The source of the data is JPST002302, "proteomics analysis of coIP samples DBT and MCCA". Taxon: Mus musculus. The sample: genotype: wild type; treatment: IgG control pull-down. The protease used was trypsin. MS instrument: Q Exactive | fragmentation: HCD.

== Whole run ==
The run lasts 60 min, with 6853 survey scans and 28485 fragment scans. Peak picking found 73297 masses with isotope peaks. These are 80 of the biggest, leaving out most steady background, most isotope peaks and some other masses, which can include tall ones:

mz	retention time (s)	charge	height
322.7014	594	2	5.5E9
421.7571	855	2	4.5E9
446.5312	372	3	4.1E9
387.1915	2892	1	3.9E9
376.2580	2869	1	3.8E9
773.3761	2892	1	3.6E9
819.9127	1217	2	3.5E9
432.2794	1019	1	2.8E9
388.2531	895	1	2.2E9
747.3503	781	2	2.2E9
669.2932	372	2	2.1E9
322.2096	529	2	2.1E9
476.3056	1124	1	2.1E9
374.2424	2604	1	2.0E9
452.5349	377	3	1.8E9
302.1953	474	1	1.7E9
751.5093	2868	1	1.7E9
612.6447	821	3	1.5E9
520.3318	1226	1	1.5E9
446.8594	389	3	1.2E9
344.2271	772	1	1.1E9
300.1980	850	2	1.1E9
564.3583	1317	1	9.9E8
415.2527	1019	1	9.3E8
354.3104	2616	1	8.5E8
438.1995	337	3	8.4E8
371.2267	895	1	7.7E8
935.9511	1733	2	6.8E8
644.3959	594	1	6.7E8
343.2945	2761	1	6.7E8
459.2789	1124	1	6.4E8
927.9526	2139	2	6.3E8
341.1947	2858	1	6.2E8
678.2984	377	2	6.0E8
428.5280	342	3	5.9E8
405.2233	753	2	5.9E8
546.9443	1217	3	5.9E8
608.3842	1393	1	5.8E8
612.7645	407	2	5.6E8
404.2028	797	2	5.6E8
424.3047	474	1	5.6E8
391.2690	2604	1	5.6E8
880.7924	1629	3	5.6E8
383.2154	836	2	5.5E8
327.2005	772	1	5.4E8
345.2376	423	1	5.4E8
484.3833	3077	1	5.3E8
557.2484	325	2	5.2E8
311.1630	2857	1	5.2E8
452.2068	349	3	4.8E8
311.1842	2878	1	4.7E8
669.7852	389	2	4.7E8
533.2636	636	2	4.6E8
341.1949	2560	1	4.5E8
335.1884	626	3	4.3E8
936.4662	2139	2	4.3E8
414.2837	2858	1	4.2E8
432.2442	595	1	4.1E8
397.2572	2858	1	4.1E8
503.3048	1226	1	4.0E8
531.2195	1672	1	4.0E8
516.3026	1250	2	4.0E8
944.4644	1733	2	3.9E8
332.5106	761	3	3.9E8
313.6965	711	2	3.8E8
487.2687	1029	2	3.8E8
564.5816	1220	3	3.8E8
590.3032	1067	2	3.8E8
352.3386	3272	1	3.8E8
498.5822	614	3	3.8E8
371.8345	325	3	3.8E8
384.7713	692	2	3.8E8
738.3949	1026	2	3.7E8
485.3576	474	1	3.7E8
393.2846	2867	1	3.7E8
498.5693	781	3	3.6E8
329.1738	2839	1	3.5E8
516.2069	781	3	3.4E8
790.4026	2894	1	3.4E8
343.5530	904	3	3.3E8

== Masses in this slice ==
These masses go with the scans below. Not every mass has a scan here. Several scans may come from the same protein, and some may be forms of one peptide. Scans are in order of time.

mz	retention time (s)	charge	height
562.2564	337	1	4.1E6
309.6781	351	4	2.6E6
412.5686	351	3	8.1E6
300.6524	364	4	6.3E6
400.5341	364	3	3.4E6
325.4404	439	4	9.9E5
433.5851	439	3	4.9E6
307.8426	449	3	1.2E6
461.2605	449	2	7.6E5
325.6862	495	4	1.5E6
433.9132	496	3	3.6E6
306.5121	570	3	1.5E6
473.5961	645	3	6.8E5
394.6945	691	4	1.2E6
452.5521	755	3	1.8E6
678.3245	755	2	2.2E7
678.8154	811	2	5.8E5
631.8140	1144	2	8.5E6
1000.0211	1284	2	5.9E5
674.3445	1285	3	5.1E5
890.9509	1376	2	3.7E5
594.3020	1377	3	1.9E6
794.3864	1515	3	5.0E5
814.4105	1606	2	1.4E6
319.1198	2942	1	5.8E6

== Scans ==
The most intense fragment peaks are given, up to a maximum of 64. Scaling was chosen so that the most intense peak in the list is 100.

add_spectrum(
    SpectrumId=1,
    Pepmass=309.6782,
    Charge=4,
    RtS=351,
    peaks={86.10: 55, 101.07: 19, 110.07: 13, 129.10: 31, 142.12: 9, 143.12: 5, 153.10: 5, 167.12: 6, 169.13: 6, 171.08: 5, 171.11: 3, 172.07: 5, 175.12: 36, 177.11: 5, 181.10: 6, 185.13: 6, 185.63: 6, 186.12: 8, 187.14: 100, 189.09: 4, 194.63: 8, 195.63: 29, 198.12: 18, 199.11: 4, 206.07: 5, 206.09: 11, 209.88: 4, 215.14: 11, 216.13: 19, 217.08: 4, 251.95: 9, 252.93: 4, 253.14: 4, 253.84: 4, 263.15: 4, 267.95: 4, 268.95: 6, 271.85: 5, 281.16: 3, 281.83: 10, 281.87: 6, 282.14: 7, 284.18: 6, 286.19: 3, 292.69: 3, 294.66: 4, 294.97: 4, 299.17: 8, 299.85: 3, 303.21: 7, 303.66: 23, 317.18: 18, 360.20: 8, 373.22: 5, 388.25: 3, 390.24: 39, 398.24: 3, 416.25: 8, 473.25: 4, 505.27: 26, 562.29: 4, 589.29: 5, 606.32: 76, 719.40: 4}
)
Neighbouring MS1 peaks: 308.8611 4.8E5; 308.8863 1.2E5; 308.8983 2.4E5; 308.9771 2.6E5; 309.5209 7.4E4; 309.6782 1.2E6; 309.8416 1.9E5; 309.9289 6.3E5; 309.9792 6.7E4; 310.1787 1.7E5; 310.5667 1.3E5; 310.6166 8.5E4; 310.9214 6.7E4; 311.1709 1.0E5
Likeliest peptide: KSTVTITDSKR
Estimated probability: 0.99
Protein: Titin (Ttn, A2ASS6)
Identified fragments: 175.12 is y1, 303.21 is y2, 390.24 is y3, 195.63 is y3++, 505.27 is y4, 253.14 is y4++, 606.32 is y5, 303.66 is y5++, 719.40 is y6, 360.20 is y6++, 216.13 is b2, 317.18 is b3, 416.25 is b4, 286.19 is y2-NH3, 373.22 is y3-NH3, 589.29 is y5-NH3, 294.66 is y5-H2O++, 198.12 is b2-H2O, 199.11 is b2-NH3, 299.17 is b3-H2O, 398.24 is b4-H2O, 388.25 is a4, 171.08 is int ST-H2O, 187.14 is int TI-CO, 189.09 is int ST, 215.14 is int TI, 217.08 is int TD, 86.10 is immonium L/I

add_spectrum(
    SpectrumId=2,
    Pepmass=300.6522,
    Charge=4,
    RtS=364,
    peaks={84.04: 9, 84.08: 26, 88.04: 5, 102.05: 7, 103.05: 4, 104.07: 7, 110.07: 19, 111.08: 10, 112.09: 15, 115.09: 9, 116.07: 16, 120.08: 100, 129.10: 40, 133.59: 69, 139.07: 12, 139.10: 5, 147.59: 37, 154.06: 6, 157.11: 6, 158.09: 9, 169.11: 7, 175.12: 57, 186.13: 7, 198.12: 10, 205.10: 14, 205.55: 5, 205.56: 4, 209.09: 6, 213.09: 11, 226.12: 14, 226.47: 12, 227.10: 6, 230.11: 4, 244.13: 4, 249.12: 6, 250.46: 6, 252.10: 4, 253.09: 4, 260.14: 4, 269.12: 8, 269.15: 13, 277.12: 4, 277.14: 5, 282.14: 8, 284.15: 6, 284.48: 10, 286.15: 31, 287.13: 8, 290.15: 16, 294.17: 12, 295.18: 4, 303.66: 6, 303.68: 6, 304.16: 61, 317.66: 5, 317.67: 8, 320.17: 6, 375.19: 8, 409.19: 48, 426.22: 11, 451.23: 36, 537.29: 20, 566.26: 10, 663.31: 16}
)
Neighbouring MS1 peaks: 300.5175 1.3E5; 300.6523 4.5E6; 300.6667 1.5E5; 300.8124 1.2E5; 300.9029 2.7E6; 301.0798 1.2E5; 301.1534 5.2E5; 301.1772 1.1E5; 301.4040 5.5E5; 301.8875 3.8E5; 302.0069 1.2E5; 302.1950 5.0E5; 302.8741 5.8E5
Likeliest peptide: RHDKPDFER
Estimated probability: 0.99
Protein: Titin (Ttn, A2ASS6)
Identified fragments: 175.12 is y1, 304.16 is y2, 451.23 is y3, 226.12 is y3++, 566.26 is y4, 663.31 is y5, 294.17 is b2, 147.59 is b2++, 409.19 is b3, 205.10 is b3++, 537.29 is b4, 269.15 is b4++, 317.67 is b5++, 375.19 is b6++, 250.46 is b6+++, 157.11 is y1-H2O, 158.09 is y1-NH3, 286.15 is y2-H2O, 287.13 is y2-NH3, 277.14 is b2-NH3, 139.07 is b2-NH3++, 260.14 is b4-H2O++, 213.09 is int PD, 244.13 is int DK, 249.12 is int FE-CO, 253.09 is int HD, 277.12 is int FE, 84.04 is immonium E-H2O, 84.08 is immonium K-NH3, 88.04 is immonium D, 102.05 is immonium E, 110.07 is immonium H, 112.09 is immonium R-NH3, 120.08 is immonium F

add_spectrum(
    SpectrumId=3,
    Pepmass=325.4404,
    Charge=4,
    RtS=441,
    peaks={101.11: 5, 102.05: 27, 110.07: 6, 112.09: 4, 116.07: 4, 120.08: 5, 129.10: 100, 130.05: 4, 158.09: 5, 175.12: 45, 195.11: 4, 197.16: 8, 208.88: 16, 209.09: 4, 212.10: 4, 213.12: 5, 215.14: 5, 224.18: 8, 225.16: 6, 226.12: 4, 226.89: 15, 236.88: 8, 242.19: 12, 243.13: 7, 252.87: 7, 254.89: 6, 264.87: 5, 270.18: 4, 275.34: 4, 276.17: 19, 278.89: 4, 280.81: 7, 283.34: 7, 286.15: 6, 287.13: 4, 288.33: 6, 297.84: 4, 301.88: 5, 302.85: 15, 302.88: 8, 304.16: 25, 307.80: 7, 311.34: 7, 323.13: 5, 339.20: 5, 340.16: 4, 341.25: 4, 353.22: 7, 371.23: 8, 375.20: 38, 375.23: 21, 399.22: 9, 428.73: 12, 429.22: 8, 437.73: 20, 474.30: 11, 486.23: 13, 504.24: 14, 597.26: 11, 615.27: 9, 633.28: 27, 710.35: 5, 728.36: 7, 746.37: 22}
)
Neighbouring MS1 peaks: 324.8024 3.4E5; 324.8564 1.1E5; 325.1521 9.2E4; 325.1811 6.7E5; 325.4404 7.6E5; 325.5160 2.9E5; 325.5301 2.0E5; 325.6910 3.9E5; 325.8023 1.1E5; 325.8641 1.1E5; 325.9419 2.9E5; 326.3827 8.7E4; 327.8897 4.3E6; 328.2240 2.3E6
Likeliest peptide: KLEPNDKVVTR
Estimated probability: 0.99
Protein: Titin (Ttn, A2ASS6)
Identified fragments: 175.12 is y1, 276.17 is y2, 375.23 is y3, 474.30 is y4, 242.19 is b2, 371.23 is b3, 158.09 is y1-NH3, 224.18 is b2-H2O, 225.16 is b2-NH3, 353.22 is b3-H2O, 101.11 is a1, 102.05 is immonium E, 112.09 is immonium R-NH3

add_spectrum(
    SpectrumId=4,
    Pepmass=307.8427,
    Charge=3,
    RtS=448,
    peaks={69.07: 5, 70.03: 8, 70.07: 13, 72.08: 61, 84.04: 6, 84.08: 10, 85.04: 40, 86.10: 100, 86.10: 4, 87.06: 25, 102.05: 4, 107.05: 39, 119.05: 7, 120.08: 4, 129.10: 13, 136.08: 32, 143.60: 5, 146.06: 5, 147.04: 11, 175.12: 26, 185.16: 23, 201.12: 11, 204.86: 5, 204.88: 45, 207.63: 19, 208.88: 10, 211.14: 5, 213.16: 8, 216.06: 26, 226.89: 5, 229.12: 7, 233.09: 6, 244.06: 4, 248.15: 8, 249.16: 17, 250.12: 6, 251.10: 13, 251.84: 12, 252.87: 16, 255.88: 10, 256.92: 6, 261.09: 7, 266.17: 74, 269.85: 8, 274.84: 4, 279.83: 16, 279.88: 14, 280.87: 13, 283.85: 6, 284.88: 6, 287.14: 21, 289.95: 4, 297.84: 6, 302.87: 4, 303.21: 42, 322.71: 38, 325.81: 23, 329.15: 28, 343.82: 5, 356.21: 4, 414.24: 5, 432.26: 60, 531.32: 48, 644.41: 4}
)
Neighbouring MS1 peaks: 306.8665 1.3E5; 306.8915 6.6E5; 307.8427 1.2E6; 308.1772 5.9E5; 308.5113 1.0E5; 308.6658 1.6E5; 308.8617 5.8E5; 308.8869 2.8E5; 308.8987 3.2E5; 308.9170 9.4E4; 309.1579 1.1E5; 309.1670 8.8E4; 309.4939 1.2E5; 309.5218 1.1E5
Likeliest peptide: NYIVEKR
Estimated probability: 0.99
Protein: Titin (Ttn, A2ASS6)
Identified fragments: 175.12 is y1, 303.21 is y2, 432.26 is y3, 531.32 is y4, 266.17 is y4++, 644.41 is y5, 322.71 is y5++, 143.60 is y2-NH3++, 414.24 is y3-H2O, 207.63 is y3-H2O++, 261.09 is b2-NH3, 87.06 is a1, 250.12 is a2, 185.16 is int IV-CO, 201.12 is int VE-CO, 213.16 is int IV, 229.12 is int VE, 72.08 is immonium V, 84.04 is immonium E-H2O, 84.08 is immonium K-NH3, 86.10 is immonium L/I, 102.05 is immonium E, 136.08 is immonium Y

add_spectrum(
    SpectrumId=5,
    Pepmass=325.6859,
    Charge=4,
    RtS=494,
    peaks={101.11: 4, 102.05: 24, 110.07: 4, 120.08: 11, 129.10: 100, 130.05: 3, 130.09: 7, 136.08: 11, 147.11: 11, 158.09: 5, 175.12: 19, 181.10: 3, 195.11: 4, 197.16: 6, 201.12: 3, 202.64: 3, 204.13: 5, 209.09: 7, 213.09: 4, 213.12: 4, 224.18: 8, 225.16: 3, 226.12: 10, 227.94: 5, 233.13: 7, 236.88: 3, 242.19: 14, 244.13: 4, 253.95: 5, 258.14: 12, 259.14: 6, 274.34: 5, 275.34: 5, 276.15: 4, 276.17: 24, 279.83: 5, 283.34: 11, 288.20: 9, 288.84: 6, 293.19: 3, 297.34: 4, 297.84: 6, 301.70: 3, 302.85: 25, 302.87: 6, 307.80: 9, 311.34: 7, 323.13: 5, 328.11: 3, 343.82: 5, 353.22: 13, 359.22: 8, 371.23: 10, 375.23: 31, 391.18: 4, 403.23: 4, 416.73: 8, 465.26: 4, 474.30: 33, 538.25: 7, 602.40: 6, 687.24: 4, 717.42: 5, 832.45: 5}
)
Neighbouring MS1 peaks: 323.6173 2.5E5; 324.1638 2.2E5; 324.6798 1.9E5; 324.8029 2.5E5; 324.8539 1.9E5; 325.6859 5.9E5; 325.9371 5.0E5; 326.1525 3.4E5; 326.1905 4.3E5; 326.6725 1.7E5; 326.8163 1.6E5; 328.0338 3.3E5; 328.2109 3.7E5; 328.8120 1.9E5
Compared with scan 3, this peptide measures about 0.98 Da heavier. The peaks in common include scan 3's b2, b3, y1, y2, y3 and y4.
Likeliest peptide: KLEPN[Deamidated]DKVVTR
Estimated probability: 0.99
Protein: Titin (Ttn, A2ASS6)
Identified fragments: 175.12 is y1, 276.17 is y2, 375.23 is y3, 474.30 is y4, 602.40 is y5, 301.70 is y5++, 717.42 is y6, 359.22 is y6++, 832.45 is y7, 416.73 is y7++, 465.26 is y8++, 242.19 is b2, 371.23 is b3, 276.15 is b7+++, 158.09 is y1-NH3, 259.14 is y2-NH3, 293.19 is y5-NH3++, 224.18 is b2-H2O, 225.16 is b2-NH3, 353.22 is b3-H2O, 101.11 is a1, 328.11 is int PN[Deamidated]D, 102.05 is immonium E

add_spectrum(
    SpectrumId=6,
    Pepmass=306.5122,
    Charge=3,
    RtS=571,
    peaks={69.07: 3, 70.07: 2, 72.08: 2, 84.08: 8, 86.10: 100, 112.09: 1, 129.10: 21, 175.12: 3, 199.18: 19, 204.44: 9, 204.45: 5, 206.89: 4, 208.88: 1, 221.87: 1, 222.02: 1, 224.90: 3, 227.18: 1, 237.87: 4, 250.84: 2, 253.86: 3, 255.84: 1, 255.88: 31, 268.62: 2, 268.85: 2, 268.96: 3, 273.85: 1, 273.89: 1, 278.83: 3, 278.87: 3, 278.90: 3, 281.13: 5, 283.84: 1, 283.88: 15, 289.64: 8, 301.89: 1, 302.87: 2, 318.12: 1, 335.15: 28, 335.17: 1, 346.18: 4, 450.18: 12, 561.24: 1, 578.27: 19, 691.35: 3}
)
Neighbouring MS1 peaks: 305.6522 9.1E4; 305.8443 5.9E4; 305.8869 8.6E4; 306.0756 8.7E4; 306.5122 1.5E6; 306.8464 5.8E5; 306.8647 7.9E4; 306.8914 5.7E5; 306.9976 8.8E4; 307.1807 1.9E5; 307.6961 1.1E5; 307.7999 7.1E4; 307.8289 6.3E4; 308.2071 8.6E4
Likeliest peptide: LIIKDC[Carbamidomethyl]R
Estimated probability: 0.99
Protein: Titin (Ttn, A2ASS6)
Identified fragments: 175.12 is y1, 335.15 is y2, 450.18 is y3, 578.27 is y4, 289.64 is y4++, 691.35 is y5, 346.18 is y5++, 227.18 is b2, 318.12 is y2-NH3, 561.24 is y4-NH3, 281.13 is y4-NH3++, 199.18 is a2, 84.08 is immonium K-NH3, 86.10 is immonium L/I, 112.09 is immonium R-NH3

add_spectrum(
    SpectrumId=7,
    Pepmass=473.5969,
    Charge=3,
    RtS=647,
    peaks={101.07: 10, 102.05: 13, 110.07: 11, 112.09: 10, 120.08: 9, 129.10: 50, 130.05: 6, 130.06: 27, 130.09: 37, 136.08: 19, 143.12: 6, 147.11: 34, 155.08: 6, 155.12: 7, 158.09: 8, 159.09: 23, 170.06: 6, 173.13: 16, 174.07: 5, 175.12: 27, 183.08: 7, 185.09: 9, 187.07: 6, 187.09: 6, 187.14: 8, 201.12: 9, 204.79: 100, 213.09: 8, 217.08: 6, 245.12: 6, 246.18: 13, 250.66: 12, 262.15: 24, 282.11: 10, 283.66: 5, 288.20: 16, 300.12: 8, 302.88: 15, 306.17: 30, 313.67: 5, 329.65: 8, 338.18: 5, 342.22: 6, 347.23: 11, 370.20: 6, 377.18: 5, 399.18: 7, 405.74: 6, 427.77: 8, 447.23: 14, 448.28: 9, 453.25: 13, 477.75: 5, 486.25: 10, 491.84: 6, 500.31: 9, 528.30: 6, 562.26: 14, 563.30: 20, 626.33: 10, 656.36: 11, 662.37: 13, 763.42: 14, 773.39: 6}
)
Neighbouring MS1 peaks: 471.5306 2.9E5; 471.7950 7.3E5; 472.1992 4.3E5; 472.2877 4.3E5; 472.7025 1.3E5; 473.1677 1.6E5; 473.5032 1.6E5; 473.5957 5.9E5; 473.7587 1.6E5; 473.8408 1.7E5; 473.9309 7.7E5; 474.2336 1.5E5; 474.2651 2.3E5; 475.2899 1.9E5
Likeliest peptide: RKGWQTVDTTVK
Estimated probability: 0.99
Protein: Titin (Ttn, A2ASS6)
Identified fragments: 147.11 is y1, 246.18 is y2, 347.23 is y3, 448.28 is y4, 563.30 is y5, 662.37 is y6, 763.42 is y7, 342.22 is b3, 528.30 is b4, 656.36 is b5, 486.25 is b8++, 129.10 is y1-H2O, 130.09 is y1-NH3, 370.20 is b6-H2O++, 500.31 is a4, 101.07 is immonium Q, 112.09 is immonium R-NH3, 159.09 is immonium W

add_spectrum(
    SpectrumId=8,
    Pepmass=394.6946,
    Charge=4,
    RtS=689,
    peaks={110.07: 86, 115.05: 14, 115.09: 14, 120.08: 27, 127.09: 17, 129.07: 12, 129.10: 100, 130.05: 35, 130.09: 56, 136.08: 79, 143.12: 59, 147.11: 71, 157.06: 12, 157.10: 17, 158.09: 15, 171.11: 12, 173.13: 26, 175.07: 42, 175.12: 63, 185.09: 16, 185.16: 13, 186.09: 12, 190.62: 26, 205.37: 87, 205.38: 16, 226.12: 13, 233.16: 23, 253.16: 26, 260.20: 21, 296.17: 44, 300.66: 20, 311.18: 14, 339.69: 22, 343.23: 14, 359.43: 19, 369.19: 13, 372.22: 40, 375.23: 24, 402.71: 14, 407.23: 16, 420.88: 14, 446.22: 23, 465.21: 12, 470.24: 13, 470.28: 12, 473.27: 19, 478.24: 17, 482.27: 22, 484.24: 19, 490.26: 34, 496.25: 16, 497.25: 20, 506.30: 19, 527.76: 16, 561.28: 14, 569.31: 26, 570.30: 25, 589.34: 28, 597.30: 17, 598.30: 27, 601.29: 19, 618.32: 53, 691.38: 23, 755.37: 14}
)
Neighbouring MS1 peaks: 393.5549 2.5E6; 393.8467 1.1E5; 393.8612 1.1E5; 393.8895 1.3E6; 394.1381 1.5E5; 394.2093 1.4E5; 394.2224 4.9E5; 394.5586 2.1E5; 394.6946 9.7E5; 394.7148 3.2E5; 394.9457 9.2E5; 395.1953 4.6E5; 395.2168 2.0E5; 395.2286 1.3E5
Likeliest peptide: DSLRPDHGQYM[Oxidation]IK
Estimated probability: 0.99
Protein: Titin (Ttn, A2ASS6)
Identified fragments: 147.11 is y1, 260.20 is y2, 407.23 is y3, 570.30 is y4, 755.37 is y6, 420.88 is y10+++, 569.31 is b5, 129.10 is y1-H2O, 130.09 is y1-NH3, 343.23 is y3-CH4SO, 506.30 is y4-CH4SO, 691.38 is y6-CH4SO, 175.07 is a2, 369.19 is int RPD, 482.27 is int LRPD, 110.07 is immonium H, 136.08 is immonium Y

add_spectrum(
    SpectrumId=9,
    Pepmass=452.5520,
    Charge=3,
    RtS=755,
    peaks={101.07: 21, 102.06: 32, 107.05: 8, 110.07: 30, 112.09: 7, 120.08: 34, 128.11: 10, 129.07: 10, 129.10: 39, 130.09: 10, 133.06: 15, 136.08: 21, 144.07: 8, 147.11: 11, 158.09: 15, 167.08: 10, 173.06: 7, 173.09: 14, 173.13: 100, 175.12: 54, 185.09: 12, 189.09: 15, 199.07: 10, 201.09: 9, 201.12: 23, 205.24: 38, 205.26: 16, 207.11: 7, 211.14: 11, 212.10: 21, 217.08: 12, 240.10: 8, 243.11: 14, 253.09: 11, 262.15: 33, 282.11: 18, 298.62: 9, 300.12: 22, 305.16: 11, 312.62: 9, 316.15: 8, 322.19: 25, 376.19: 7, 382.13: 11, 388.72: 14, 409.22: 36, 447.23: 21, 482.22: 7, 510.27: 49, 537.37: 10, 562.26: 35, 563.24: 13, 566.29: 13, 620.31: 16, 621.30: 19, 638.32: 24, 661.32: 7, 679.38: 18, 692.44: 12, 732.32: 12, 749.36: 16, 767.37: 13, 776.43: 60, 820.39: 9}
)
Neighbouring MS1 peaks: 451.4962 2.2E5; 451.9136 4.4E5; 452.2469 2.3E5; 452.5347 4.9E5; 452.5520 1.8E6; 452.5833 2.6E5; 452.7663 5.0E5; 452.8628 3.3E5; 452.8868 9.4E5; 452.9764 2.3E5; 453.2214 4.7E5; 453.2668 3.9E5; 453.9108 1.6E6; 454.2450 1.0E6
Likeliest peptide: TVDTTAEQTSFR
Estimated probability: 0.99
Protein: Titin (Ttn, A2ASS6)
Identified fragments: 175.12 is y1, 322.19 is y2, 409.22 is y3, 510.27 is y4, 638.32 is y5, 767.37 is y6, 201.12 is b2, 316.15 is b3, 158.09 is y1-NH3, 305.16 is y2-NH3, 620.31 is y5-H2O, 621.30 is y5-NH3, 749.36 is y6-H2O, 820.39 is y7-H2O, 173.13 is a2, 101.07 is immonium Q, 102.06 is immonium E, 112.09 is immonium R-NH3, 120.08 is immonium F

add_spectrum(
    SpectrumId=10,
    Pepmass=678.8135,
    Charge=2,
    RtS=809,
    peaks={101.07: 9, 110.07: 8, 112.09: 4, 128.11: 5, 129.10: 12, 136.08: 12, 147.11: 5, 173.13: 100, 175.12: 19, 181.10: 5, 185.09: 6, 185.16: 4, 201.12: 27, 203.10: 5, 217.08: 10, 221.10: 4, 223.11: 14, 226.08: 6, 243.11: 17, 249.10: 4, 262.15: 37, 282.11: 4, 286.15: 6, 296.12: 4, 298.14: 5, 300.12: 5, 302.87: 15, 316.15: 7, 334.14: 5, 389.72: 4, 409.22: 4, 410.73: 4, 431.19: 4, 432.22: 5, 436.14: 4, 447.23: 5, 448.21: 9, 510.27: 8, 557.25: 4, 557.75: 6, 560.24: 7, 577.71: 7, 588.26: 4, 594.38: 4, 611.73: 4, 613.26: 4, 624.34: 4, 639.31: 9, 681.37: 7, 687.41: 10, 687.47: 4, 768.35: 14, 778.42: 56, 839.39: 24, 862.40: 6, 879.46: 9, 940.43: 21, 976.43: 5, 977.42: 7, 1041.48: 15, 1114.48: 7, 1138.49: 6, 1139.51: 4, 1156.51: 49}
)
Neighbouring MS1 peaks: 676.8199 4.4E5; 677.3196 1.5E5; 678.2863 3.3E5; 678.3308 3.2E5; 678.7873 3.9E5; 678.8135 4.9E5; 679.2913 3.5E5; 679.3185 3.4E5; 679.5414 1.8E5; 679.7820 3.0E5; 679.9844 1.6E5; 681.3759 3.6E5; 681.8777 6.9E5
Against scan 9, the neutral mass is about 0.98 Da heavier. Shared peaks include that scan's b2, b3, y1, y3 and y4. Shifted by that mass: scan 9's y5 to 639.31, y6 to 768.35.
Likeliest peptide: TVDTTAEQ[Deamidated]TSFR
Estimated probability: 0.99
Protein: Titin (Ttn, A2ASS6)
Identified fragments: 175.12 is y1, 409.22 is y3, 510.27 is y4, 639.31 is y5, 768.35 is y6, 839.39 is y7, 940.43 is y8, 1041.48 is y9, 1156.51 is y10, 201.12 is b2, 316.15 is b3, 298.14 is b3-H2O, 173.13 is a2, 185.09 is int TT-H2O, 203.10 is int TT, 217.08 is int DT, 112.09 is immonium R-NH3

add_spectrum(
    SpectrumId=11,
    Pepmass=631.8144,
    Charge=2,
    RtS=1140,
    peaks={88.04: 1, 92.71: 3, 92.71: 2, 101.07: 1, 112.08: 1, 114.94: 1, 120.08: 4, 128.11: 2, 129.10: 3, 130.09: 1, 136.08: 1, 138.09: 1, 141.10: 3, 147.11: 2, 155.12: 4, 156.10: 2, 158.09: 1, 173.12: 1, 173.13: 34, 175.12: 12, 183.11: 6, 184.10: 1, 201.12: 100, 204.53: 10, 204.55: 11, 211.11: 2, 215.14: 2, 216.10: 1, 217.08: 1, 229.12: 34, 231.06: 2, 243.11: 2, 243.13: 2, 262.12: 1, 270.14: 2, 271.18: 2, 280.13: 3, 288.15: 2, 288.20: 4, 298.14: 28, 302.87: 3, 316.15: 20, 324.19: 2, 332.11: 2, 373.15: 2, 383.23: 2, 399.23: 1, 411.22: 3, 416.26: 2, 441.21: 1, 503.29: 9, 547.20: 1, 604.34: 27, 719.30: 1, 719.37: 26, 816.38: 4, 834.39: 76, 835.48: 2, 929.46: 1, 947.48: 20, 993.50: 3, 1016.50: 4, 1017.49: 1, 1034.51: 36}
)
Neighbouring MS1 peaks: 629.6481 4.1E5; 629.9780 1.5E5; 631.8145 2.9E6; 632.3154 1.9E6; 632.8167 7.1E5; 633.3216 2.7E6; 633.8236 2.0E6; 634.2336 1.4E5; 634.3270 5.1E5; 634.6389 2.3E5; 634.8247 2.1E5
Likeliest peptide: DLSIDDTSQIR
Estimated probability: 0.99
Protein: Titin (Ttn, A2ASS6)
Identified fragments: 175.12 is y1, 288.20 is y2, 416.26 is y3, 503.29 is y4, 604.34 is y5, 719.37 is y6, 834.39 is y7, 947.48 is y8, 1034.51 is y9, 229.12 is b2, 316.15 is b3, 158.09 is y1-NH3, 271.18 is y2-NH3, 399.23 is y3-NH3, 816.38 is y7-H2O, 929.46 is y8-H2O, 1016.50 is y9-H2O, 211.11 is b2-H2O, 298.14 is b3-H2O, 411.22 is b4-H2O, 88.04 is a1, 201.12 is a2, 288.15 is a3, 216.10 is int SQ, 217.08 is int DT, 231.06 is int DD, 332.11 is int DDT, 101.07 is immonium Q

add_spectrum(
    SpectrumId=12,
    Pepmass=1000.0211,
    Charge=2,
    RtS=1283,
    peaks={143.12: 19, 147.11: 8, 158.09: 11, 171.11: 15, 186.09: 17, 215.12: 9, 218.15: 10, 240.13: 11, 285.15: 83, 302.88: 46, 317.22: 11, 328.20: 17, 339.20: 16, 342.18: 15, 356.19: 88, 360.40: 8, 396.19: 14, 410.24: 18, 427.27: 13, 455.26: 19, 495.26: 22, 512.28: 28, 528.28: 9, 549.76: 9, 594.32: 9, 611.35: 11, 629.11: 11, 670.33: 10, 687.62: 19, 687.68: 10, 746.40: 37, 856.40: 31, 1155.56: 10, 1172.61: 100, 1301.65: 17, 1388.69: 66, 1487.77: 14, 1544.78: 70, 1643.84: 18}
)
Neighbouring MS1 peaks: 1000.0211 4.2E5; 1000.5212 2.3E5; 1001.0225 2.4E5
Likeliest peptide: AVNAVGVSEPSEISENVVAK
Estimated probability: 0.99
Protein: Titin (Ttn, A2ASS6)
Identified fragments: 147.11 is y1, 218.15 is y2, 317.22 is y3, 746.40 is y7, 1172.61 is y11, 1301.65 is y12, 1388.69 is y13, 1487.77 is y14, 1544.78 is y15, 1643.84 is y16, 171.11 is b2, 285.15 is b3, 356.19 is b4, 455.26 is b5, 512.28 is b6, 611.35 is b7, 495.26 is b6-NH3, 594.32 is b7-NH3, 143.12 is a2, 328.20 is a4, 427.27 is a5, 158.09 is int NA-CO, 186.09 is int NA, 342.18 is int NAVG

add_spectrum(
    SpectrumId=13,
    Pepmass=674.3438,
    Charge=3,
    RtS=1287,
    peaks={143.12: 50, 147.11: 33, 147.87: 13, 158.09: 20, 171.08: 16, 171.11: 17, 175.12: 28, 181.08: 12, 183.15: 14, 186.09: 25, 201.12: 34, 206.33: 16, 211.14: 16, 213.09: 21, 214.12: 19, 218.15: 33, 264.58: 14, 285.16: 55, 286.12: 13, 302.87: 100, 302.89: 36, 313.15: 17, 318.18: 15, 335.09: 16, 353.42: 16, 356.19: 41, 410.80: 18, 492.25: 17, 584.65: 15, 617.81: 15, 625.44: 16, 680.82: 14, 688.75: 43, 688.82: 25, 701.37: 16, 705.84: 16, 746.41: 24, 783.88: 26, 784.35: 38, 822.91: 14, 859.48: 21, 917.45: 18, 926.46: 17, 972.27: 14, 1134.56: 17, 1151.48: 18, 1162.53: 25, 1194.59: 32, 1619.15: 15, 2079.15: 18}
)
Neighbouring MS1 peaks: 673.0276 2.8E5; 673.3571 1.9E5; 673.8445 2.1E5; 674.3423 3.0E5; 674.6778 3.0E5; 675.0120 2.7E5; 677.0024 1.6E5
Against scan 12, this peptide measures about 21.98 Da heavier. Shared peaks include that scan's b2, b3, b4, y1, y2 and y7. Moved by the same mass: scan 12's y11 to 1194.59.
Likeliest peptide: AVNAVGVSEPSEISENVVAK and a sodium ion in place of a proton (+21.982 Da), position not fixed by the fragments
Estimated probability: 0.90
Protein: Titin (Ttn, A2ASS6)
Identified fragments: 147.11 is y1, 218.15 is y2, 746.41 is y7, 859.48 is y8, 1194.59 is y11, 705.84 is y13++, 783.88 is y15++, 171.11 is b2, 285.16 is b3, 356.19 is b4, 1162.53 is b12, 201.12 is y2-NH3, 917.45 is y18-NH3++, 143.12 is a2

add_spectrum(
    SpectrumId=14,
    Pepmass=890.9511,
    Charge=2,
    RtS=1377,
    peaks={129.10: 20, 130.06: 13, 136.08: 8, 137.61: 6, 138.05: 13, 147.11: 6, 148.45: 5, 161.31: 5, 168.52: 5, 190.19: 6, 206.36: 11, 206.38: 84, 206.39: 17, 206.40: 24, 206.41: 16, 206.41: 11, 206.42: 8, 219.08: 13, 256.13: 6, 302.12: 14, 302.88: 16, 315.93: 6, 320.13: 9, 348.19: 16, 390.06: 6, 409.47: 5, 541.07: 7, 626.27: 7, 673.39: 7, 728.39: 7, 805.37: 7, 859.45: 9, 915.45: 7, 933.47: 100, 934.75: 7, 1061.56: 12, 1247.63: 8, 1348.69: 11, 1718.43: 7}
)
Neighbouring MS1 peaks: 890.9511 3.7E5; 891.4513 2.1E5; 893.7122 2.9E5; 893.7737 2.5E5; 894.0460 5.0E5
Likeliest peptide: AM[Oxidation]TITWKPPLYDGGSK
Estimated probability: 0.99
Protein: Titin (Ttn, A2ASS6)
Identified fragments: 147.11 is y1, 348.19 is y4, 626.27 is y6, 933.47 is y9, 1061.56 is y10, 1247.63 is y11, 1348.69 is y12, 219.08 is b2, 320.13 is b3, 129.10 is y1-H2O, 915.45 is y9-H2O, 256.13 is b3-CH4SO, 302.12 is b3-H2O, 136.08 is immonium Y

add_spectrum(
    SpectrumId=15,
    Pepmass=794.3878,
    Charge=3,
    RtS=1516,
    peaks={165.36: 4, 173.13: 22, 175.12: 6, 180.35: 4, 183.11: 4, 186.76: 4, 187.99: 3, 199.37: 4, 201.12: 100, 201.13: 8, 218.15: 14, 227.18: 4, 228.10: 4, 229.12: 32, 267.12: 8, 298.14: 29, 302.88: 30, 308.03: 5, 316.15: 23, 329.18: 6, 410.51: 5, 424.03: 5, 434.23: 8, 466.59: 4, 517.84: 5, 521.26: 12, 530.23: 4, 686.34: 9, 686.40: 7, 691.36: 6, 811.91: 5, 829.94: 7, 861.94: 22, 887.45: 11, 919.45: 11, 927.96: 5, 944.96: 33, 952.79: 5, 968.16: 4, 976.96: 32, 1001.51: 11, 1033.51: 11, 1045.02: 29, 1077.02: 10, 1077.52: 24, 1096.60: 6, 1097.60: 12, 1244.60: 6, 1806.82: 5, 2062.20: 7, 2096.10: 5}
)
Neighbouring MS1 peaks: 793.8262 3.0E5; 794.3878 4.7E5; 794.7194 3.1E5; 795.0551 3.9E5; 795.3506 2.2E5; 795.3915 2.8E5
Likeliest peptide: DLSIDDTSQIRVEAM[Oxidation]GISSEAK
Estimated probability: 0.90
Protein: Titin (Ttn, A2ASS6)
Identified fragments: 218.15 is y2, 434.23 is y4, 521.26 is y5, 691.36 is y7, 861.94 is y16++, 919.45 is y17++, 976.96 is y18++, 1033.51 is y19++, 1077.02 is y20++, 229.12 is b2, 316.15 is b3, 1244.60 is b11, 329.18 is y3-H2O, 829.94 is y16-CH4SO++, 887.45 is y17-CH4SO++, 944.96 is y18-CH4SO++, 1001.51 is y19-CH4SO++, 1045.02 is y20-CH4SO++, 298.14 is b3-H2O, 201.12 is a2, 1077.52 is y20++ isotope

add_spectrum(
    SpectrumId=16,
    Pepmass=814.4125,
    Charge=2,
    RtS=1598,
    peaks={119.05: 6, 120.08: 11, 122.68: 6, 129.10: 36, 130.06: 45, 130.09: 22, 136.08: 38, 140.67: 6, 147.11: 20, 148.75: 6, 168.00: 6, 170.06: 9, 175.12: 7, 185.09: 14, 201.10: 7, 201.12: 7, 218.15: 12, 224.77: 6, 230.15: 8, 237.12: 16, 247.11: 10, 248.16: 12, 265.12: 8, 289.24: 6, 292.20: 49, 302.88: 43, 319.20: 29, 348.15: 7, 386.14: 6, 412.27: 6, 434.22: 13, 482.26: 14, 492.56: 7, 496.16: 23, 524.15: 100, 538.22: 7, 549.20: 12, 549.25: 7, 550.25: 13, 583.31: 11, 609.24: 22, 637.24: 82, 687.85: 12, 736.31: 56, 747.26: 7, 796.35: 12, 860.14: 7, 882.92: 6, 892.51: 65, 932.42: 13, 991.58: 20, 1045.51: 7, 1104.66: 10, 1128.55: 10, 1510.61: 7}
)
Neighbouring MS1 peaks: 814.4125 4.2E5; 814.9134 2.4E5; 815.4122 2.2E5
Likeliest peptide: C[Carbamidomethyl]N[Ammonia-loss]EHLVPVLTYTAK
Estimated probability: 0.70
Protein: Titin (Ttn, A2ASS6), if the peptide is right
Identified fragments: 147.11 is y1, 218.15 is y2, 319.20 is y3, 482.26 is y4, 583.31 is y5, 892.51 is y8, 991.58 is y9, 1104.66 is y10, 524.15 is b4, 637.24 is b5, 736.31 is b6, 932.42 is b8, 1045.51 is b9, 129.10 is y1-H2O, 130.09 is y1-NH3, 201.12 is y2-NH3, 1128.55 is b10-H2O, 496.16 is a4, 609.24 is a5, 237.12 is int TY-CO, 247.11 is int TY-H2O, 265.12 is int TY, 136.08 is immonium Y

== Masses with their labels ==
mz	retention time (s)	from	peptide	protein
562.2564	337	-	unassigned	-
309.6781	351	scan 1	KSTVTITDSKR	Ttn
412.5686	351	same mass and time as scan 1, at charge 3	KSTVTITDSKR	Ttn
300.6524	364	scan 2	RHDKPDFER	Ttn
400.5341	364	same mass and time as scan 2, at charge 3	RHDKPDFER	Ttn
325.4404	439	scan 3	KLEPNDKVVTR	Ttn
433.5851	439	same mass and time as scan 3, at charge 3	KLEPNDKVVTR	Ttn
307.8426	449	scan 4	NYIVEKR	Ttn
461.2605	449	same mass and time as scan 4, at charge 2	NYIVEKR	Ttn
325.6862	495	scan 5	KLEPN[Deamidated]DKVVTR	Ttn
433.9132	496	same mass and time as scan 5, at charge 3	KLEPN[Deamidated]DKVVTR	Ttn
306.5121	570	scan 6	LIIKDC[Carbamidomethyl]R	Ttn
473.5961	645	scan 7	RKGWQTVDTTVK	Ttn
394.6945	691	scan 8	DSLRPDHGQYM[Oxidation]IK	Ttn
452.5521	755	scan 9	TVDTTAEQTSFR	Ttn
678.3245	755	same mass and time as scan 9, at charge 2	TVDTTAEQTSFR	Ttn
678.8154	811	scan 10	TVDTTAEQ[Deamidated]TSFR	Ttn
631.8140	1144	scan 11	DLSIDDTSQIR	Ttn
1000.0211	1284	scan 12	AVNAVGVSEPSEISENVVAK	Ttn
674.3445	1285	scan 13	AVNAVGVSEPSEISENVVAK and a sodium ion in place of a proton (+21.982 Da), position not fixed by the fragments	Ttn
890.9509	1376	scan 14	AM[Oxidation]TITWKPPLYDGGSK	Ttn
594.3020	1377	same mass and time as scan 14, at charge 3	AM[Oxidation]TITWKPPLYDGGSK	Ttn
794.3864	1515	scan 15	DLSIDDTSQIRVEAM[Oxidation]GISSEAK	Ttn
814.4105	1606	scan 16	C[Carbamidomethyl]N[Ammonia-loss]EHLVPVLTYTAK (uncertain)	Ttn, if the peptide is right
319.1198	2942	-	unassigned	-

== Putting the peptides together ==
- Scans 1, 2, 3, 4, 5, 6, 7, 8, 9, 10, 11, 12, 13, 14 and 15: 12 peptides of Titin (Ttn, A2ASS6). These scans cover residues 13778-13799, 14023-14033, 14668-14674, 14833-14844, 15534-15544, 15906-15912, 15916-15927, 16151-16170, 16384-16399, 16559-16571 and 17124-17132 of its 35213 residues. Scan 16 may belong here too.